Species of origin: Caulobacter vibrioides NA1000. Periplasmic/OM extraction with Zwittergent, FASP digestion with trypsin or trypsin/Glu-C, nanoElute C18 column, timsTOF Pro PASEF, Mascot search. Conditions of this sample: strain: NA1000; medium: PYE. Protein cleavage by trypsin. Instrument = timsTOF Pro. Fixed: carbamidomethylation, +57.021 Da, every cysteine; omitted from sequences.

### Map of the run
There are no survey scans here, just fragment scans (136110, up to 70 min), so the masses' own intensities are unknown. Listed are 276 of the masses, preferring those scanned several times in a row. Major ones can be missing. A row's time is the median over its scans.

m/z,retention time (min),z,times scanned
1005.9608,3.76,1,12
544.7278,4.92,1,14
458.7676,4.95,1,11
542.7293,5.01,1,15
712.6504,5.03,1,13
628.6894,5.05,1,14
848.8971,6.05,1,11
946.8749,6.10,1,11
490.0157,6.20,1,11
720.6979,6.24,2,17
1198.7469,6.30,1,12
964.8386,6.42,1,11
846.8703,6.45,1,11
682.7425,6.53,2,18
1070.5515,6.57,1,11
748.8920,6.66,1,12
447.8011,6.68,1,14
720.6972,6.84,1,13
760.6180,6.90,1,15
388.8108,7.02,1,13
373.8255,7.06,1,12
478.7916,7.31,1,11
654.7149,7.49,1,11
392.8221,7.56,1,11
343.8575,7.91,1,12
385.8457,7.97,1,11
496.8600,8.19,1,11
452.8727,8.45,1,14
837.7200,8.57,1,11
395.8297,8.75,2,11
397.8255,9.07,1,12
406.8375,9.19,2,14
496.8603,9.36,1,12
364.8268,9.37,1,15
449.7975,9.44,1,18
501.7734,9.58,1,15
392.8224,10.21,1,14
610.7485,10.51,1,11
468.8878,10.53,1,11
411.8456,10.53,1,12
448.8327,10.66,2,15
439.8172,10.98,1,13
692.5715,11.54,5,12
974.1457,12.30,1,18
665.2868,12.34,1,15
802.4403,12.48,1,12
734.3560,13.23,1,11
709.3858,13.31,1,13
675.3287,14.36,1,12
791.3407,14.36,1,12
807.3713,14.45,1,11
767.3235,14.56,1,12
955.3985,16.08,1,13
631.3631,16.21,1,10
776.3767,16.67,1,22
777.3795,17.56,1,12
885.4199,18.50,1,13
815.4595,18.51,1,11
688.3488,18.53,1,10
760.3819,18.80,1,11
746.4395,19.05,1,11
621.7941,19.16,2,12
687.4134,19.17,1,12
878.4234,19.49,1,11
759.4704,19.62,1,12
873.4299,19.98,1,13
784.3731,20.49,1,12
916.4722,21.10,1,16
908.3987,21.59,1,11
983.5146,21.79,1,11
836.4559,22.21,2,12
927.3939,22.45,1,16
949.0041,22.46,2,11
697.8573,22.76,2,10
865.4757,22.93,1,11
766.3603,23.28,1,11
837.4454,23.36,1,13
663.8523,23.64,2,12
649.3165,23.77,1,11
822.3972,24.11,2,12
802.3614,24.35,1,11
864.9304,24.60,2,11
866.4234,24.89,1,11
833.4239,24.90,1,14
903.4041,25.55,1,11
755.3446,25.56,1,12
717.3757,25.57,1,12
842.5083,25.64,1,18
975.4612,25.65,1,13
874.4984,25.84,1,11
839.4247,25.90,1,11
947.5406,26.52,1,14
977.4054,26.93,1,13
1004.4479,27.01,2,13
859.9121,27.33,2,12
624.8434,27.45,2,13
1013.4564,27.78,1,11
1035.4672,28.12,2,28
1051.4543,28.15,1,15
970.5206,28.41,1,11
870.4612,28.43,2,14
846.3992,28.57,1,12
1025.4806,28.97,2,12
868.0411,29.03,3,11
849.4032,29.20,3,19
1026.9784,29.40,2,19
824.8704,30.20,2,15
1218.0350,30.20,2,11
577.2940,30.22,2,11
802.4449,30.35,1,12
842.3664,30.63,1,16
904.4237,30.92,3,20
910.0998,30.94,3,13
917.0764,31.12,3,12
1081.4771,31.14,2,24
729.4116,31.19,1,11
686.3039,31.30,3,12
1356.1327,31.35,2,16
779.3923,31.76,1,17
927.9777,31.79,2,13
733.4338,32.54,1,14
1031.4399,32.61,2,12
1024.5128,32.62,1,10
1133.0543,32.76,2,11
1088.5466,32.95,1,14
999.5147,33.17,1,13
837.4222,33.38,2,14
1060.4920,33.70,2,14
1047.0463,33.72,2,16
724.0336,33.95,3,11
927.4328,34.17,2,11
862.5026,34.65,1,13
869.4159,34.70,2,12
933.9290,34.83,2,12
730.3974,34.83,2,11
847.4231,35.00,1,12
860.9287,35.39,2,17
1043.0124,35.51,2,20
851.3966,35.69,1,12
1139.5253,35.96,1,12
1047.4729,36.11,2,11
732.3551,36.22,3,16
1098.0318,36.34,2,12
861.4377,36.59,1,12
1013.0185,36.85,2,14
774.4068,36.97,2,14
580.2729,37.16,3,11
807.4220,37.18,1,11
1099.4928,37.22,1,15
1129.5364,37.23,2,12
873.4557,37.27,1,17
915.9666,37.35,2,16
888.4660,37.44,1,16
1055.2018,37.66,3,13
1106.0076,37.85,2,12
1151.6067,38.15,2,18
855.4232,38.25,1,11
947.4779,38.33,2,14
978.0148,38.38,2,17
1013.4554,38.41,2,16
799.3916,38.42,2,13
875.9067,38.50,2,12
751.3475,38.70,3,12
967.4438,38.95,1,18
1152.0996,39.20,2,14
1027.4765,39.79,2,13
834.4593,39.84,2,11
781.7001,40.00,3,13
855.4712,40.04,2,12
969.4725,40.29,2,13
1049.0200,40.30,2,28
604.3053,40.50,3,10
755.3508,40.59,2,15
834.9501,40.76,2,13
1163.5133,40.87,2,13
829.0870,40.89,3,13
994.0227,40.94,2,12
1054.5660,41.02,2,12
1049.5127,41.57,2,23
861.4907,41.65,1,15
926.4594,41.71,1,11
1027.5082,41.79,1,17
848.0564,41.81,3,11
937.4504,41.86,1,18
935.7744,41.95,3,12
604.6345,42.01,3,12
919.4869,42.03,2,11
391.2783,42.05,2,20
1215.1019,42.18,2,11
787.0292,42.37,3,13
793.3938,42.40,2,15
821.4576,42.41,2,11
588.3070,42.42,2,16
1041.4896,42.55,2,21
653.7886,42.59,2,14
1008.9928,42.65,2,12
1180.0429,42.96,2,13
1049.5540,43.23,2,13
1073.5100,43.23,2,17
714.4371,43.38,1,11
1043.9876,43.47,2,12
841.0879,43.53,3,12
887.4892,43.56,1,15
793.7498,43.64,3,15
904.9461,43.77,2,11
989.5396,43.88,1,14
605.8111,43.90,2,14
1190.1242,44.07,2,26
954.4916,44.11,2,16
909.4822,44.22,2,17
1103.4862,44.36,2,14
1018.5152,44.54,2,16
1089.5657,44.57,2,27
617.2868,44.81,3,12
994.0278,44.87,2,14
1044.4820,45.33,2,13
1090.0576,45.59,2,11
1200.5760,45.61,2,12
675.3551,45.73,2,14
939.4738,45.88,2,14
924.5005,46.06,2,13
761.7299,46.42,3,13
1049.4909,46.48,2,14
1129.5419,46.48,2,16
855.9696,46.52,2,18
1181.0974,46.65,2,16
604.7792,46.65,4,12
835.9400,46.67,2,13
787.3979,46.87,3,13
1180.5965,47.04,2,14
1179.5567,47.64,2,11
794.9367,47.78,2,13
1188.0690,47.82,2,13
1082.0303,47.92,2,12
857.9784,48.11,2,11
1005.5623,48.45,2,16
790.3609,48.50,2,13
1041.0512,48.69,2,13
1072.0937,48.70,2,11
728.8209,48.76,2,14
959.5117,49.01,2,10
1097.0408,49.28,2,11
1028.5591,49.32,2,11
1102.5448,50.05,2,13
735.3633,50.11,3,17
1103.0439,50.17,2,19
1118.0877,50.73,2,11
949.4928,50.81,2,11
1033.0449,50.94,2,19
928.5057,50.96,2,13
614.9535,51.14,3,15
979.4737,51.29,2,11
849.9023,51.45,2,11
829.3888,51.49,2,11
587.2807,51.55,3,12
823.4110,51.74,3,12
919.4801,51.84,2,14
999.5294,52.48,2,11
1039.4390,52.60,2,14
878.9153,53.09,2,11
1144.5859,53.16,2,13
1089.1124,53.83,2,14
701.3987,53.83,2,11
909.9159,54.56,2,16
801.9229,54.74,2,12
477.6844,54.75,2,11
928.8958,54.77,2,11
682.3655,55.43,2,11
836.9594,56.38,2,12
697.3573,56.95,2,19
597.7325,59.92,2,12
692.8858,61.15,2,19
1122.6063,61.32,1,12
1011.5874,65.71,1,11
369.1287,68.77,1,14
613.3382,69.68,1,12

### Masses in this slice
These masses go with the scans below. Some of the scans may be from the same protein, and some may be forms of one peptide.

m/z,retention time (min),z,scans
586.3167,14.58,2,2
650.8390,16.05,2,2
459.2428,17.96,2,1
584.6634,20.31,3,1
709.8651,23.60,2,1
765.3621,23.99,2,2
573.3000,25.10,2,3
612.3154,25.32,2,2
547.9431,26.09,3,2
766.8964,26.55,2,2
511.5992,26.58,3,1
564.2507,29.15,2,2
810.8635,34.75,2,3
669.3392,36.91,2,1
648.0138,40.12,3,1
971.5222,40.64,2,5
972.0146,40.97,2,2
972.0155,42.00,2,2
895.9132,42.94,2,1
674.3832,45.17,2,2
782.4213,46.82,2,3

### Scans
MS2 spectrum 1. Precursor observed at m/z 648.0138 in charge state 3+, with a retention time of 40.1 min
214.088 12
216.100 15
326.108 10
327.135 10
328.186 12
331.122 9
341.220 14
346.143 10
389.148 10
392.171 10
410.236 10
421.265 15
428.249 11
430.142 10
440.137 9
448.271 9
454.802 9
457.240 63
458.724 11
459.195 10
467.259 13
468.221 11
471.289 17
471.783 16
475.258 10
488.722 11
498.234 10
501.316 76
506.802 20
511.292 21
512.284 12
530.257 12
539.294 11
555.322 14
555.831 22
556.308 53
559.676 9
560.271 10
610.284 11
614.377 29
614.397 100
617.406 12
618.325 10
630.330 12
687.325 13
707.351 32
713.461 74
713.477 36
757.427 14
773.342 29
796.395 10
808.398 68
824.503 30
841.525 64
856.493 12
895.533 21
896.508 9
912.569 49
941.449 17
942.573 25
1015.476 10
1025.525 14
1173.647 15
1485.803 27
Top hit: NTQIVSGADGSAQVLNIVR
Chance of being right: 90%
Also possible: none
Peak assignments:
ion	m/z
y_4+	501.32
y_5+	614.40
y_6+	713.46
y_7+	841.53
y_7++	421.27
y_8+	912.57
y_15+	1485.80
b_2+	216.10
b_4+	457.24
b_5+	556.31
y_7-NH3+	824.50
y_8-NH3+	895.53
y_8-NH3++	448.27
int(SGAD)	331.12
int(QIV)	341.22
int(QIVS)	428.25

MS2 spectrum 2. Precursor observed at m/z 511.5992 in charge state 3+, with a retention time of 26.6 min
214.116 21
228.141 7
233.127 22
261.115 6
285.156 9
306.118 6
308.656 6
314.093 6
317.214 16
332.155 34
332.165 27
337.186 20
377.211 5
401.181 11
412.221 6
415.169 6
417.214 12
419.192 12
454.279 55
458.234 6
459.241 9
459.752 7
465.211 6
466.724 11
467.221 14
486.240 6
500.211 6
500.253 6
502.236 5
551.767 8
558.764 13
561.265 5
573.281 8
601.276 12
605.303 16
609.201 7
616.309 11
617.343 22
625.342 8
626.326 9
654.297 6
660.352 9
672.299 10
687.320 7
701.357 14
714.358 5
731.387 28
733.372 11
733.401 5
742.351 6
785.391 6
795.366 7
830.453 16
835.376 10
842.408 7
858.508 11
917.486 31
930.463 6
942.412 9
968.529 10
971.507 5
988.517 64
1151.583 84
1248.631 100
Top hit: VNAPYASLNYHVGK
Chance of being right: 99%
Also possible: none
Peak assignments:
ion	m/z
y_7+	830.45
y_8+	917.49
y_8++	459.24
y_9+	988.52
y_10+	1151.58
y_11+	1248.63
y_12++	660.35
b_2+	214.12
b_3+	285.16
b_6+	616.31
b_9+	930.46
y_9-NH3+	971.51
int(PYAS)	419.19

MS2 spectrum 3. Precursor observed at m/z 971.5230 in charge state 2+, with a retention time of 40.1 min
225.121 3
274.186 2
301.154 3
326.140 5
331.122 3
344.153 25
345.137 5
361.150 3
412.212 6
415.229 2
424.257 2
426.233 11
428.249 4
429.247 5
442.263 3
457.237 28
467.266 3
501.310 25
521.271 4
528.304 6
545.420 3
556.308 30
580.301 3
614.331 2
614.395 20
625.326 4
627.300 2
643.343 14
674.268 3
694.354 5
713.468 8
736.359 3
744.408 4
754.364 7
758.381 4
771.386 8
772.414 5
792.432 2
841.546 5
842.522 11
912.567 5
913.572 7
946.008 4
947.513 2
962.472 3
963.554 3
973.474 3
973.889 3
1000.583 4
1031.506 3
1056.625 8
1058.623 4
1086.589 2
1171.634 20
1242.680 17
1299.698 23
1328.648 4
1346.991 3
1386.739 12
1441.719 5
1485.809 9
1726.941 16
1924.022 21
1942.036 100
The same neutral mass as scan 1, at another charge and at about the same time. Recurring here: that scan's b_4+, b_5+, y_4+, y_5+, y_6+, y_8+ and y_15+.
Top hit: NTQIVSGADGSAQVLNIVR
Chance of being right: 99%
Also possible: none
Peak assignments:
ion	m/z
y_2+	274.19
y_4+	501.31
y_5+	614.40
y_6+	713.47
y_8+	912.57
y_10+	1056.63
y_11+	1171.63
y_12+	1242.68
y_13+	1299.70
y_14+	1386.74
y_15+	1485.81
y_17+	1726.94
b_3+	344.15
b_4+	457.24
b_5+	556.31
b_6+	643.34
b_8+	771.39
b_14+	1328.65
b_15+	1441.72
b_3-H2O+	326.14
b_6-H2O+	625.33
b_8-NH3+	754.36
a_4+	429.25
parent+	1942.04
int(SGAD)	331.12
int(QIVS)	428.25
int(TQIV)	442.26

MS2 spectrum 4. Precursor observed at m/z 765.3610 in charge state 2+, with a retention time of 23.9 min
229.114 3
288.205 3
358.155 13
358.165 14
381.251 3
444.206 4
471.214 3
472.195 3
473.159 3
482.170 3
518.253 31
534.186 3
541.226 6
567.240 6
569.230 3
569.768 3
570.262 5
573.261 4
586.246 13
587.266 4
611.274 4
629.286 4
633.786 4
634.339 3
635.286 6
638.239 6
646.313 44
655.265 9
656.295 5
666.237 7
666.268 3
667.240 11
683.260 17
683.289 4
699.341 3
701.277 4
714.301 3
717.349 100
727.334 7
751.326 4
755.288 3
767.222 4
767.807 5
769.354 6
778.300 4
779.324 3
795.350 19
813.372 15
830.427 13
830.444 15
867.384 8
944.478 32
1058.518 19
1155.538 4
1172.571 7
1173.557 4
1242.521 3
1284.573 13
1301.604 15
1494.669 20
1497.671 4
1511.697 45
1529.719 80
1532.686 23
Top hit: LDQ[Deamidated]NNNLAQDDLR
Chance of being right: 95%
Also possible: none
Peak assignments:
ion	m/z
y_2+	288.21
y_4+	518.25
y_5+	646.31
y_6+	717.35
y_7+	830.44
y_8+	944.48
y_9+	1058.52
y_10+	1172.57
y_11+	1301.60
b_3+	358.17
b_4+	472.20
b_5+	586.25
b_7+	813.37
b_11+	1242.52
y_5-NH3+	629.29
y_6-H2O+	699.34
y_10-NH3+	1155.54
y_11-NH3+	1284.57
b_6-NH3+	683.26
b_7-H2O+	795.35
b_8-NH3+	867.38
a_4+	444.21
parent+	1529.72
int(DQ[Deamidated]NN)	473.16

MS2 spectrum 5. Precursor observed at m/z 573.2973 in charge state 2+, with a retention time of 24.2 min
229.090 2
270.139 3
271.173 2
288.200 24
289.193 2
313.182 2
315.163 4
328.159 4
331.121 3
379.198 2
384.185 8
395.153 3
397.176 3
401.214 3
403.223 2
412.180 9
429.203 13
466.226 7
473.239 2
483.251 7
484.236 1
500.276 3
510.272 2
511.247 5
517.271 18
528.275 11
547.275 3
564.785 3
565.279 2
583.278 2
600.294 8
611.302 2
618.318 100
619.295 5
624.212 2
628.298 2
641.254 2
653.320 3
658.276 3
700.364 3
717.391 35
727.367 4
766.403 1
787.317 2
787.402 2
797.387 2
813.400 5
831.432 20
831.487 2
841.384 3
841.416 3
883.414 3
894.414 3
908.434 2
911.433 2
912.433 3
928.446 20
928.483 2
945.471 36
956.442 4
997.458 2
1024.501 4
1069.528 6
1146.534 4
Top hit: SLNNVTNDIR
Chance of being right: 99%
Also possible: none
Peak assignments:
ion	m/z
y_2+	288.20
y_3+	403.22
y_4+	517.27
y_5+	618.32
y_6+	717.39
y_7+	831.43
y_8+	945.47
y_8++	473.24
b_3+	315.16
b_4+	429.20
b_5+	528.28
y_2-NH3+	271.17
y_6-NH3+	700.36
y_8-NH3+	928.45
b_4-NH3+	412.18
b_5-H2O+	510.27
b_5-NH3+	511.25
b_8-NH3+	841.38
a_4+	401.21
parent-NH3++	564.79
int(NN)	229.09
int(NNV)	328.16
int(TND)	331.12

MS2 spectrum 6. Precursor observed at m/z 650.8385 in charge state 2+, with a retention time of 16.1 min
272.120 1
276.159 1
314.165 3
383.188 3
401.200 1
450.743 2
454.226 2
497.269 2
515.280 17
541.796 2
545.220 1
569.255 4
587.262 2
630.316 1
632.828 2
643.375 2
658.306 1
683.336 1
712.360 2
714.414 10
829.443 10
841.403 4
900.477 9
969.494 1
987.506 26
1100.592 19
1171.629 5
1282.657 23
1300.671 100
Top hit: EALSADAKPAAEK
Chance of being right: 99%
Also possible: none
Peak assignments:
ion	m/z
y_2+	276.16
y_5+	515.28
y_6+	643.38
y_7+	714.41
y_8+	829.44
y_9+	900.48
y_9++	450.74
y_10+	987.51
y_11+	1100.59
y_12+	1171.63
b_3+	314.17
b_4+	401.20
b_6+	587.26
b_7+	658.31
y_5-H2O+	497.27
y_10-H2O+	969.49
y_11-H2O++	541.80
b_4-H2O+	383.19
b_5-H2O+	454.23
b_6-H2O+	569.26
parent+	1300.67

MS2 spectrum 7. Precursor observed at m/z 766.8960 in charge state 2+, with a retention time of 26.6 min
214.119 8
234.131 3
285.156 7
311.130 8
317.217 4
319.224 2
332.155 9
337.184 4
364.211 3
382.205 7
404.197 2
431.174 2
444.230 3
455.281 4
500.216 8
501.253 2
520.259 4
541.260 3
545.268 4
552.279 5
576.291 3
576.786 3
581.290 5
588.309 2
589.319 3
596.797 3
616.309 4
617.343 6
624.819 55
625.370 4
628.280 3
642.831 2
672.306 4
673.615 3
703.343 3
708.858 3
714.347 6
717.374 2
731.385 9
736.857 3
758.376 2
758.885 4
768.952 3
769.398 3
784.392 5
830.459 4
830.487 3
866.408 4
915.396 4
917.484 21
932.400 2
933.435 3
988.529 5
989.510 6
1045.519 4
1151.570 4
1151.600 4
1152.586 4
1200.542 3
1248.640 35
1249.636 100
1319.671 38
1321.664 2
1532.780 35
The same neutral mass as scan 2, in a different charge state and at about the same time. The peaks in common include scan 2's b_2+, b_3+, b_6+, y_7+, y_8+, y_9+, y_10+ and y_11+.
Top hit: VNAPYASLNYHVGK
Chance of being right: 99%
Also possible: none
Peak assignments:
ion	m/z
y_6+	717.37
y_7+	830.46
y_8+	917.48
y_9+	988.53
y_10+	1151.57
y_10++	576.29
y_11+	1248.64
y_11++	624.82
y_12+	1319.67
b_2+	214.12
b_3+	285.16
b_4+	382.21
b_5+	545.27
b_6+	616.31
b_7+	703.34
y_13-NH3++	708.86
parent-NH3++	758.38
parent+	1532.78

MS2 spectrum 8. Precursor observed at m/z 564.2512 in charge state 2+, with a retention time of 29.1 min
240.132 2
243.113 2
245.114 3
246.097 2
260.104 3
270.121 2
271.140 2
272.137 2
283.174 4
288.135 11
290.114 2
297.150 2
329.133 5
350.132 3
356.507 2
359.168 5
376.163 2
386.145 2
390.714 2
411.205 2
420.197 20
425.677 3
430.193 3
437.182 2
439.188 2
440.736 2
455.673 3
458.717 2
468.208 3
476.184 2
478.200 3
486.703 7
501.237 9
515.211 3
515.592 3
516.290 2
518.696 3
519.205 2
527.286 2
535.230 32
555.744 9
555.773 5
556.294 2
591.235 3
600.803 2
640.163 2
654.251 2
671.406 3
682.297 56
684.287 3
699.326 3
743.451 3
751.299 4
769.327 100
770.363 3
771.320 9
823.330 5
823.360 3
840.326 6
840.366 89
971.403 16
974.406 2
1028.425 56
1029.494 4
Top hit: VGMASFDMNR
Chance of being right: 99%
Also possible: none
Peak assignments:
ion	m/z
y_3+	420.20
y_4+	535.23
y_5+	682.30
y_6+	769.33
y_7+	840.37
y_8+	971.40
y_9+	1028.43
b_3+	288.14
b_4+	359.17
y_2-NH3+	272.14
y_6-H2O++	376.16
y_7-NH3+	823.33
parent-NH3++	555.74
int(GMA)	260.10
int(MAS)	290.11
int(SFD)	350.13
int(MASF)	437.18

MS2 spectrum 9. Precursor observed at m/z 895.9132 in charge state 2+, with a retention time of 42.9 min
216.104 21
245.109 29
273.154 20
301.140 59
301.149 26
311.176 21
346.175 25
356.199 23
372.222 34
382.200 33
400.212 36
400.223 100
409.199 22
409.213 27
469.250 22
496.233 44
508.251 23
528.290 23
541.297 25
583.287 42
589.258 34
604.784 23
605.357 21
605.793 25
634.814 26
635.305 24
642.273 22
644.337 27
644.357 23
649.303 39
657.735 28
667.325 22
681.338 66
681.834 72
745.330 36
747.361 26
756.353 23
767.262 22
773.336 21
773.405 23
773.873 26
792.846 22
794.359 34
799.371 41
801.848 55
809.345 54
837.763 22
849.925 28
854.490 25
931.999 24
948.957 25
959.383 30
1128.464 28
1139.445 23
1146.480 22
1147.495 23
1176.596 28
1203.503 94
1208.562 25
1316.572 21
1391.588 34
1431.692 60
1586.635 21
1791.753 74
Top hit: TAAGVPFTQDGYSSYGLG
Chance of being right: 90%
Also possible: none
Peak assignments:
ion	m/z
y_4+	409.21
y_5+	496.23
y_11+	1147.50
y_13+	1391.59
b_4+	301.15
b_5+	400.22
b_7+	644.34
b_12+	1208.56
a_4+	273.15
a_5+	372.22

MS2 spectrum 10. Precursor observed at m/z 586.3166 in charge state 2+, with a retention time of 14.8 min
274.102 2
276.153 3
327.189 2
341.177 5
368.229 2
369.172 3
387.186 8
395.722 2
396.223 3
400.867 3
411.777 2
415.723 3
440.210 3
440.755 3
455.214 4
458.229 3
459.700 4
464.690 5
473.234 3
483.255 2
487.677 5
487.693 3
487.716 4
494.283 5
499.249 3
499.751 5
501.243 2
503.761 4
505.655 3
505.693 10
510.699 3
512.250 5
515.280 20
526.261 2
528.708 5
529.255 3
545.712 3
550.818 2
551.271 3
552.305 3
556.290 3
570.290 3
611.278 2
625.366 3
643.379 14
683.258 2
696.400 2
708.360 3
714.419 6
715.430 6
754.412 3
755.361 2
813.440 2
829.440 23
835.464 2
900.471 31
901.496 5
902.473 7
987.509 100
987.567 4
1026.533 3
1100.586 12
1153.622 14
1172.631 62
Against scan 6, this peptide measures about 129.04 Da lighter. Recurring here: scan 6's y_2+, y_5+, y_6+, y_7+, y_8+, y_9+, y_10+ and y_11+. Shifted by that mass: that scan's b_6+ to 458.23 (b_5+ here), b_7+ to 529.26 (b_6+ here).
Top hit: ALSADAKPAAEK
Chance of being right: 99%
Also possible: none
Peak assignments:
ion	m/z
y_2+	276.15
y_5+	515.28
y_6+	643.38
y_7+	714.42
y_8+	829.44
y_9+	900.47
y_10+	987.51
y_11+	1100.59
b_5+	458.23
b_6+	529.26
b_8+	754.41
y_6-H2O+	625.37
y_7-H2O+	696.40
b_5-H2O+	440.21
int(SAD)	274.10
int(AKPA)	368.23
int(LSAD)	387.19

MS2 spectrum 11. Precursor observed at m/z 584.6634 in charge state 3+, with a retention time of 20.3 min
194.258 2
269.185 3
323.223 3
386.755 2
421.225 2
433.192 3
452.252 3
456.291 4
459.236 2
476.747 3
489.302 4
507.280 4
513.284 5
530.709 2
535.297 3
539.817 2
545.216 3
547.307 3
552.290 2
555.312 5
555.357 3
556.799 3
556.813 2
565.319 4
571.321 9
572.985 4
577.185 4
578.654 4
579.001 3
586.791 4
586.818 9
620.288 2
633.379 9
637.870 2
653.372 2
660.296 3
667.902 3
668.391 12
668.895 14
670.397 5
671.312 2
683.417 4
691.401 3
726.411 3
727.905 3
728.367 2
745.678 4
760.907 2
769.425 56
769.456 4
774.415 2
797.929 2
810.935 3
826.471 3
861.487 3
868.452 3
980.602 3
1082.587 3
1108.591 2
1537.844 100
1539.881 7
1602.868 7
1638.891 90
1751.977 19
Top hit: ITSDAQ[Deamidated]RPVLVGNKPR
Chance of being right: 50%
Also possible: none
Peak assignments:
ion	m/z
y_6+	670.40
y_12++	668.39
y_14+	1537.84
y_14++	769.43
y_14+++	513.28
y_15+	1638.89
b_10+	1082.59
y_6-NH3+	653.37
y_14-NH3++	760.91
y_15-H2O++	810.94
parent-H2O+++	578.65
parent+	1751.98
y_12++ iso1	668.90

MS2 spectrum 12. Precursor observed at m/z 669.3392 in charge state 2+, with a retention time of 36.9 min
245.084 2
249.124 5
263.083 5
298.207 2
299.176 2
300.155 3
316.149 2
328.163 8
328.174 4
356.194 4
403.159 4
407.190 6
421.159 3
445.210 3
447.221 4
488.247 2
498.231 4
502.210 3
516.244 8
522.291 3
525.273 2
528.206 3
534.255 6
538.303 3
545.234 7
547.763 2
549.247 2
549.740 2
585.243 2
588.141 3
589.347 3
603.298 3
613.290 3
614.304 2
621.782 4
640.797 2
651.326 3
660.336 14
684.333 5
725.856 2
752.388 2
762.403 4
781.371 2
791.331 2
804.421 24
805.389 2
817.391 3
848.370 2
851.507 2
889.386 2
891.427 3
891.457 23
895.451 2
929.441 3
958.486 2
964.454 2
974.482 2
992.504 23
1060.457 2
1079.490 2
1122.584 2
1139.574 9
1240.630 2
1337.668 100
Top hit: PTFTSPANFDIK
Chance of being right: 99%
Also possible: none
Peak assignments:
ion	m/z
y_4+	522.29
y_7+	804.42
y_8+	891.46
y_9+	992.50
y_10+	1139.57
y_11+	1240.63
b_4+	447.22
b_5+	534.26
y_9-NH3++	488.25
b_3-H2O+	328.16
b_5-H2O+	516.24
b_6-H2O+	613.29
b_7-H2O+	684.33
parent-H2O++	660.34
parent+	1337.67
int(PANFD)	545.23

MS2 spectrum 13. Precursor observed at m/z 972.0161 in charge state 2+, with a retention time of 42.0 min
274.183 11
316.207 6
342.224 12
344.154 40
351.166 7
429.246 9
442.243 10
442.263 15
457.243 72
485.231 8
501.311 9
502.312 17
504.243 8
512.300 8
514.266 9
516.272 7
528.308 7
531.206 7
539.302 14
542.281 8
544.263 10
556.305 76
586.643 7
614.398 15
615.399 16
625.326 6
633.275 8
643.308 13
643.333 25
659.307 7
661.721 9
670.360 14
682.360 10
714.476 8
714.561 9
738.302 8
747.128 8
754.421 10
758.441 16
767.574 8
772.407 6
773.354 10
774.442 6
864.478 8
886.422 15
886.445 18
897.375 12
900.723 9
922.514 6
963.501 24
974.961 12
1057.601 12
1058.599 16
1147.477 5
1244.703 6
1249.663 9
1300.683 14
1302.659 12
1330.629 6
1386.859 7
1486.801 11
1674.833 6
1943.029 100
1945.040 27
Relative to scan 3, the neutral mass is about 0.99 Da heavier. The peaks in common include scan 3's b_3+, b_4+, b_5+, b_6+, y_2+, y_4+ and y_5+. Moved by the same mass: scan 3's y_10+ to 1057.60, y_13+ to 1300.68, y_15+ to 1486.80.
Top hit: NTQIVSGADGSAQ[Deamidated]VLNIVR
Chance of being right: 90%
Also possible: none
Peak assignments:
ion	m/z
y_2+	274.18
y_4+	501.31
y_5+	614.40
y_10+	1057.60
y_13+	1300.68
y_15+	1486.80
y_17++	864.48
b_3+	344.15
b_4+	457.24
b_5+	556.31
b_6+	643.33
b_9+	886.42
b_6-H2O+	625.33
b_7-H2O+	682.36
a_4+	429.25
a_5+	528.31
parent-NH3++	963.50
int(TQIV)	442.26

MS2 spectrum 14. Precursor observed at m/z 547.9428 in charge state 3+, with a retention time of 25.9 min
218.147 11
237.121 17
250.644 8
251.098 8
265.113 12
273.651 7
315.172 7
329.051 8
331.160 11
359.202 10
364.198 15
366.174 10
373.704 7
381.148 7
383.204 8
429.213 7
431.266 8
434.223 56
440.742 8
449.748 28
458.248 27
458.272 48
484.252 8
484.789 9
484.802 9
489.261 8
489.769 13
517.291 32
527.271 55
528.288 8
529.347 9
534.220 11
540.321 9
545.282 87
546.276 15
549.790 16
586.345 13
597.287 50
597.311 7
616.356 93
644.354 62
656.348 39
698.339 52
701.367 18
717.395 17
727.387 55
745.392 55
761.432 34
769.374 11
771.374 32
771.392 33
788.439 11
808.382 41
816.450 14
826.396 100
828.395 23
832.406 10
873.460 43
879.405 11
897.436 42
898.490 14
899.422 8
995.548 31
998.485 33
Top hit: RGPFSVTAGATYTDAK
Chance of being right: 99%
Also possible: none
Peak assignments:
ion	m/z
y_2+	218.15
y_4+	434.22
y_5+	597.29
y_6+	698.34
y_7+	769.37
y_8+	826.40
y_9+	897.44
y_10+	998.49
b_4+	458.25
b_5+	545.28
b_6+	644.35
b_7+	745.39
b_8+	816.45
b_9+	873.46
y_3-H2O+	315.17
y_8-H2O+	808.38
y_9-H2O+	879.41
b_5-H2O+	527.27
b_7-H2O+	727.39
b_7-H2O++	364.20
a_5+	517.29
a_6+	616.36
a_8+	788.44

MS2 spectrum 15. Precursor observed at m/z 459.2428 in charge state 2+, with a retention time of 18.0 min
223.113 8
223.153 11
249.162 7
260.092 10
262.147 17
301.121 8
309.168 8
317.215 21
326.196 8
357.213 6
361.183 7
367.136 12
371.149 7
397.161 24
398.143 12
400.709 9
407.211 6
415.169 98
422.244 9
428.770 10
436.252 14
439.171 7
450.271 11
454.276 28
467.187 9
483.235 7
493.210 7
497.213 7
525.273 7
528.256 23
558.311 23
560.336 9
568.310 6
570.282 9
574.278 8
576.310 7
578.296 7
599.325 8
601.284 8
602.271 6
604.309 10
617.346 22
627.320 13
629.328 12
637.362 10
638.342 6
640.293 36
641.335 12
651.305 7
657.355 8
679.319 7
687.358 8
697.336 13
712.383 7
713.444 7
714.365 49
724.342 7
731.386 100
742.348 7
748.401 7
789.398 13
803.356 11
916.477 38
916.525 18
Top hit: SVNYHIGK
Chance of being right: 98%
Also possible: none
Peak assignments:
ion	m/z
y_3+	317.22
y_4+	454.28
y_5+	617.35
y_6+	731.39
b_5+	601.28
b_6+	714.37
y_7-NH3++	407.21
b_6-NH3+	697.34
int(NYHI)	528.26

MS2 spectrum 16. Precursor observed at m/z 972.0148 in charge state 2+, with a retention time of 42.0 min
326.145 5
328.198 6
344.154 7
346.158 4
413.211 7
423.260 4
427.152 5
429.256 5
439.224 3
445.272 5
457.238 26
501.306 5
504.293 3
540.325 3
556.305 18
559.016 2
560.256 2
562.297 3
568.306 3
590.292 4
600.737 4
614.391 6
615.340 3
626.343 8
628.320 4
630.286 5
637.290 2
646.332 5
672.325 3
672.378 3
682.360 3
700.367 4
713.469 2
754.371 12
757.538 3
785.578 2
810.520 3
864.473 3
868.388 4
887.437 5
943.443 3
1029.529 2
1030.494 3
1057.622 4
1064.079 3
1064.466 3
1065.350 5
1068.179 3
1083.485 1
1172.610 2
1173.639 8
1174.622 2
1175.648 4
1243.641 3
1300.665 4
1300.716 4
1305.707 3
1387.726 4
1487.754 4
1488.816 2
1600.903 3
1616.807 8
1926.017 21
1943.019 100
Same precursor as scan 13 and at about the same time. Shared peaks include that scan's b_3+, b_4+, b_5+, y_4+, y_5+, y_13+ and y_17++.
Top hit: NTQIVSGADGSAQ[Deamidated]VLNIVR
Chance of being right: 95%
Also possible: none
Peak assignments:
ion	m/z
y_4+	501.31
y_5+	614.39
y_6+	713.47
y_11+	1172.61
y_12+	1243.64
y_13+	1300.67
y_14+	1387.73
y_17++	864.47
b_3+	344.15
b_4+	457.24
b_5+	556.31
b_7+	700.37
b_10+	943.44
b_11+	1030.49
b_3-H2O+	326.15
b_4-H2O+	439.22
b_7-H2O+	682.36
b_8-NH3+	754.37
b_12-H2O+	1083.49
parent+	1943.02

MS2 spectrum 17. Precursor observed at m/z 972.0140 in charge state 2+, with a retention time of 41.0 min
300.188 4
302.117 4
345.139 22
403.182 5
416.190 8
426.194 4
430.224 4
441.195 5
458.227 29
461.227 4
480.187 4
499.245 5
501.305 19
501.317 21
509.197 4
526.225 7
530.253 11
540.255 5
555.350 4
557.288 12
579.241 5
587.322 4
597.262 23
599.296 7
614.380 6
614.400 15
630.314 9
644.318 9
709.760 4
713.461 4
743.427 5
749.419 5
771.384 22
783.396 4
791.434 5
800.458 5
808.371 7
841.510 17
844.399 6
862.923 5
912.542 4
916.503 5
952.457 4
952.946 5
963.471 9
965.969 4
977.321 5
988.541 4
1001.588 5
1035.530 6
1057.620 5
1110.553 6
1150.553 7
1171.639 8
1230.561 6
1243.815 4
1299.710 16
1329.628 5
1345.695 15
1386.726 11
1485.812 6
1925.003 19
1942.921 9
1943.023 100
Same precursor as scan 16. A modification may sit on another residue here, which would move the fragments between the two sites. Recurring here: that scan's y_4+, y_5+ and y_6+.
Top hit: NTQ[Deamidated]IVSGADGSAQVLNIVR
Chance of being right: 55%
Also possible: N[Deamidated]TQIVSGADGSAQVLNIVR [45%]
Peak assignments for the first candidate:
ion	m/z
y_4+	501.32
y_5+	614.40
y_6+	713.46
y_7+	841.51
y_11+	1171.64
y_13+	1299.71
y_14+	1386.73
y_15+	1485.81
b_3+	345.14
b_4+	458.23
b_5+	557.29
b_6+	644.32
b_13+	1230.56
b_14+	1329.63
y_16-NH3++	791.43
b_4-NH3+	441.20
parent+	1943.02

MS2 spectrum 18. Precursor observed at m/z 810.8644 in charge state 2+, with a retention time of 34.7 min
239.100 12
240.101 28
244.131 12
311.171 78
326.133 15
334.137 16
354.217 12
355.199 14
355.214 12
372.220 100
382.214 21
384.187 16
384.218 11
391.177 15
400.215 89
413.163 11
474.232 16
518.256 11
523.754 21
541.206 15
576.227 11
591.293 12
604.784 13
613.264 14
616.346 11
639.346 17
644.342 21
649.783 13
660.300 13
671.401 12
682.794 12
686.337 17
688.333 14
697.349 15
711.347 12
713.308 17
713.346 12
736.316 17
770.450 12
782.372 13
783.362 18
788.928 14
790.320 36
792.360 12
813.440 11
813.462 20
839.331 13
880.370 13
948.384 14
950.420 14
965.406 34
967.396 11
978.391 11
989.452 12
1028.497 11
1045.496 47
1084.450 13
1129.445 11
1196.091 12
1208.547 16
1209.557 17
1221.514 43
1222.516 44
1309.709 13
Compared with scan 9, the neutral mass is about 170.10 Da lighter. Recurring here: scan 9's b_5+, b_7+ and b_12+. Moved by the same mass: scan 9's y_5+ to 326.13 (y_3+ here), y_13+ to 1221.51 (y_11+ here).
Top hit: TAAGVPFTQDGYSSYG
Chance of being right: 90%
Also possible: none
Peak assignments:
ion	m/z
y_2+	239.10
y_3+	326.13
y_4+	413.16
y_5+	576.23
y_11+	1221.51
b_3+	244.13
b_5+	400.22
b_7+	644.34
b_11+	1045.50
b_12+	1208.55
b_5-H2O+	382.21
a_5+	372.22
a_7+	616.35
int(PFTQ)	474.23
b_12+ iso1	1209.56
y_11+ iso1	1222.52

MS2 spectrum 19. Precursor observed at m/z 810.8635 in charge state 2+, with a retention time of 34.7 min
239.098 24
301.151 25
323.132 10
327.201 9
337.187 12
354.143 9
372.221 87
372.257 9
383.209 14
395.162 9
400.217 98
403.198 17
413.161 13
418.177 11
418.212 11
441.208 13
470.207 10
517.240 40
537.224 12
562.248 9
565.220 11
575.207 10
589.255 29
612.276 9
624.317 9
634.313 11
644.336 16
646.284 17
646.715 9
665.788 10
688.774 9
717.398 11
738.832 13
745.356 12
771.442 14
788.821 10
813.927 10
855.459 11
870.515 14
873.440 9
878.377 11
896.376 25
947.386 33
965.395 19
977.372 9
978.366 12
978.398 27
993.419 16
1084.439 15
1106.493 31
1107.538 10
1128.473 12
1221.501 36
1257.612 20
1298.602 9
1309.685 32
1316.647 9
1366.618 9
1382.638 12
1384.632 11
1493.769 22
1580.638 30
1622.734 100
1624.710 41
Same precursor as scan 18 and at about the same time. The peaks in common include that scan's b_5+, b_7+, y_2+, y_4+ and y_11+.
Top hit: TAAGVPFTQDGYSSYG
Chance of being right: 75%
Also possible: none
Peak assignments:
ion	m/z
y_2+	239.10
y_4+	413.16
y_9+	977.37
y_11+	1221.50
b_4+	301.15
b_5+	400.22
b_7+	644.34
b_9+	873.44
b_14+	1382.64
y_4-H2O+	395.16
a_5+	372.22
int(PFTQD)	589.26

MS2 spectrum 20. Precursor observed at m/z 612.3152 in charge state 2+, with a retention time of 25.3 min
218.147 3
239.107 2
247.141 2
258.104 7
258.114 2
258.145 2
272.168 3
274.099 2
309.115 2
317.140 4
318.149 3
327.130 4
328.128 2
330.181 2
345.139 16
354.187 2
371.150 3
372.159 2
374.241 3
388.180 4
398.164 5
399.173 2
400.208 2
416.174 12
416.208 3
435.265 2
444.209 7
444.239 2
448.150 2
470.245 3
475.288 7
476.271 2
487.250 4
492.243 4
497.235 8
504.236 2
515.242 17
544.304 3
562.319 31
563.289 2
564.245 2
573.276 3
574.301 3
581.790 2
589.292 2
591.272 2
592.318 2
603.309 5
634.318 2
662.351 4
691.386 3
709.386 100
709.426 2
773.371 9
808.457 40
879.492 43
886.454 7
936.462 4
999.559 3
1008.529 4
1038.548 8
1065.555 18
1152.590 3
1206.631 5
Top hit: ASGEAVFSTGVAK
Chance of being right: 99%
Also possible: none
Peak assignments:
ion	m/z
y_2+	218.15
y_4+	374.24
y_5+	475.29
y_6+	562.32
y_7+	709.39
y_8+	808.46
y_9+	879.49
y_10+	1008.53
y_11+	1065.56
y_12+	1152.59
b_4+	345.14
b_5+	416.17
b_6+	515.24
y_6-H2O+	544.30
y_7-H2O+	691.39
b_4-H2O+	327.13
b_5-H2O+	398.16
b_6-H2O+	497.24
a_5+	388.18
a_6+	487.25
parent-H2O++	603.31
int(VF)	247.14
int(TGV)	258.15

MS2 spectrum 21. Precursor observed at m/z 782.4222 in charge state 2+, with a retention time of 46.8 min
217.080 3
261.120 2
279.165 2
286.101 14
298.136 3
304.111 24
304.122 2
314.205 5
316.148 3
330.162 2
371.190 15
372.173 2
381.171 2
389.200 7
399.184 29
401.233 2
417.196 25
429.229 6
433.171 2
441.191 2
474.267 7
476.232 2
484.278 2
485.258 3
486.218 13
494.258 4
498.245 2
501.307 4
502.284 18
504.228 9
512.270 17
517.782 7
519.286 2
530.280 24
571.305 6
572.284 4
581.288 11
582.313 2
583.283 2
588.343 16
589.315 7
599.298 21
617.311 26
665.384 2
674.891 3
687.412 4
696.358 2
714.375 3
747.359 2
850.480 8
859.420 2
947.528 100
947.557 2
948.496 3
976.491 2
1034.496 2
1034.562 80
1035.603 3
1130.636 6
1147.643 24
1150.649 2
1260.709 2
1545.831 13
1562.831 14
Top hit: TDSLLSPYVSNVIR
Chance of being right: 99%
Also possible: none
Peak assignments:
ion	m/z
y_4+	501.31
y_5+	588.34
y_6+	687.41
y_7+	850.48
y_8+	947.53
y_8++	474.27
y_9+	1034.56
y_9++	517.78
y_10+	1147.64
y_11+	1260.71
b_2+	217.08
b_3+	304.11
b_4+	417.20
b_5+	530.28
b_6+	617.31
b_9+	976.49
y_12-H2O++	665.38
b_3-H2O+	286.10
b_4-H2O+	399.18
b_5-H2O+	512.27
b_6-H2O+	599.30
b_7-H2O+	696.36
b_8-H2O+	859.42
a_4+	389.20
a_5+	502.28
a_6+	589.32
a_9+	948.50
int(PY)	261.12
int(DSL-H2O)	298.14
int(SLL)	314.21
int(DSL)	316.15
int(DSLL)	429.23

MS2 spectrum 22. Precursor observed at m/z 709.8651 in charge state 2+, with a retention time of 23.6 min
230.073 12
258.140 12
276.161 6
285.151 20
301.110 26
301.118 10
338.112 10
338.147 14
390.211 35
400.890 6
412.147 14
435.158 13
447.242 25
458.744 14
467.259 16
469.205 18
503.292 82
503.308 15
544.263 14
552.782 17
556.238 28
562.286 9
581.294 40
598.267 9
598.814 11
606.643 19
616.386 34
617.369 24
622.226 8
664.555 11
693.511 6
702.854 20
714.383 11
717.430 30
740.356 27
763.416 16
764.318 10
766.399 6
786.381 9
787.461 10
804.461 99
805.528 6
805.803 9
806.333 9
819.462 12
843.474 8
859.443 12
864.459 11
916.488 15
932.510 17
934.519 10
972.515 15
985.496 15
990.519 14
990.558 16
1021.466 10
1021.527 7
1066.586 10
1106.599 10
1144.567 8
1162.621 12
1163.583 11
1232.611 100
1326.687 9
Top hit: SVAGDGQSTLINTR
Chance of being right: 99%
Also possible: none
Peak assignments:
ion	m/z
y_2+	276.16
y_3+	390.21
y_4+	503.29
y_5+	616.39
y_6+	717.43
y_7+	804.46
y_8+	932.51
y_10++	552.78
y_11++	581.29
y_12+	1232.61
y_9-NH3+	972.52
y_10-NH3++	544.26
y_11-NH3+	1144.57
b_6-H2O+	469.21

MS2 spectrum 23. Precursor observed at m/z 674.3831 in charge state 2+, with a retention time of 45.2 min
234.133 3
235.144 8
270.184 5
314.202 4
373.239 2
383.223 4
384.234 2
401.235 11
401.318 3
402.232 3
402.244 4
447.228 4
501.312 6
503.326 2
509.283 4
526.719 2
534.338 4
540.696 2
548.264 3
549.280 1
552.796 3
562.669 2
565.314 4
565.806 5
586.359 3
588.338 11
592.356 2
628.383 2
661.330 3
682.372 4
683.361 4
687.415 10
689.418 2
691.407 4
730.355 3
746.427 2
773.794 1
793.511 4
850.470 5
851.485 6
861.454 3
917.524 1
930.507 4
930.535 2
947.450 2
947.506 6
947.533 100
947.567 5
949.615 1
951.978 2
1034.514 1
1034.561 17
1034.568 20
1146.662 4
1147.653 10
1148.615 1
Compared with scan 21, this peptide measures about 216.08 Da lighter. The peaks in common include scan 21's y_4+, y_5+, y_6+, y_7+, y_8+, y_9+ and y_10+. Shifted by that mass: scan 21's b_5+ to 314.20 (b_3+ here), b_6+ to 401.24 (b_4+ here).
Top hit: SLLSPYVSNVIR
Chance of being right: 99%
Also possible: none
Peak assignments:
ion	m/z
y_4+	501.31
y_5+	588.34
y_6+	687.42
y_7+	850.47
y_8+	947.53
y_9+	1034.56
y_10+	1147.65
b_3+	314.20
b_4+	401.24
y_8-NH3+	930.51
y_10-H2O++	565.31
y_10-NH3++	565.81
b_4-H2O+	383.22

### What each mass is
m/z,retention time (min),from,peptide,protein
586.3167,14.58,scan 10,ALSADAKPAAEK,TonB-dependent receptor (A0A0H3CB68)
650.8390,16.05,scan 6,EALSADAKPAAEK,TonB-dependent receptor (A0A0H3CB68)
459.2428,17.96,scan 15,SVNYHIGK,a variant or close relative of TonB-dependent receptor (A0A0H3CB68)
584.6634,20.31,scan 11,ITSDAQ[Deamidated]RPVLVGNKPR (uncertain),"a variant or close relative of TonB-dependent receptor (A0A0H3CB68), if the peptide is right"
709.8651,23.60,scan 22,SVAGDGQSTLINTR,a variant or close relative of TonB-dependent receptor (A0A0H3CB68)
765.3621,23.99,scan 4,LDQ[Deamidated]NNNLAQDDLR,a variant or close relative of TonB-dependent receptor (A0A0H3CB68)
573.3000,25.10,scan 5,SLNNVTNDIR,a variant or close relative of TonB-dependent receptor (A0A0H3CB68)
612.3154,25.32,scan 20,ASGEAVFSTGVAK,TonB-dependent receptor (A0A0H3CB68)
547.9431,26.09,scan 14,RGPFSVTAGATYTDAK,a variant or close relative of TonB-dependent receptor (A0A0H3CB68)
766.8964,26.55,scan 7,VNAPYASLNYHVGK,a variant or close relative of TonB-dependent receptor (A0A0H3CB68)
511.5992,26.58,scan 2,VNAPYASLNYHVGK,a variant or close relative of TonB-dependent receptor (A0A0H3CB68)
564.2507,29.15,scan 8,VGMASFDMNR,a variant or close relative of TonB-dependent receptor (A0A0H3CB68)
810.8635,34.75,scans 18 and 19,TAAGVPFTQDGYSSYG,a variant or close relative of TonB-dependent receptor (A0A0H3CB68)
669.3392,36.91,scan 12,PTFTSPANFDIK,a variant or close relative of TonB-dependent receptor (A0A0H3CB68)
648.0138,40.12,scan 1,NTQIVSGADGSAQVLNIVR,a variant or close relative of TonB-dependent receptor (A0A0H3CB68)
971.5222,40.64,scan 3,NTQIVSGADGSAQVLNIVR,a variant or close relative of TonB-dependent receptor (A0A0H3CB68)
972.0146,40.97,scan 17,NTQ[Deamidated]IVSGADGSAQVLNIVR (site uncertain),a variant or close relative of TonB-dependent receptor (A0A0H3CB68)
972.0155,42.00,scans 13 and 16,NTQIVSGADGSAQ[Deamidated]VLNIVR,a variant or close relative of TonB-dependent receptor (A0A0H3CB68)
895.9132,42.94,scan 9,TAAGVPFTQDGYSSYGLG,a variant or close relative of TonB-dependent receptor (A0A0H3CB68)
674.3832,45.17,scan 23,SLLSPYVSNVIR,a variant or close relative of TonB-dependent receptor (A0A0H3CB68)
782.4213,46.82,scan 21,TDSLLSPYVSNVIR,a variant or close relative of TonB-dependent receptor (A0A0H3CB68)

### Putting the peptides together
- Scans 1, 2, 3, 4, 5, 6, 7, 8, 9, 10, 12, 13, 14, 15, 16, 17, 18, 20, 21, 22 and 23: 16 peptides of TonB-dependent receptor (CCNA_03248, A0A0H3CB68) or of its close relatives. Scans 11 and 19 may belong here too.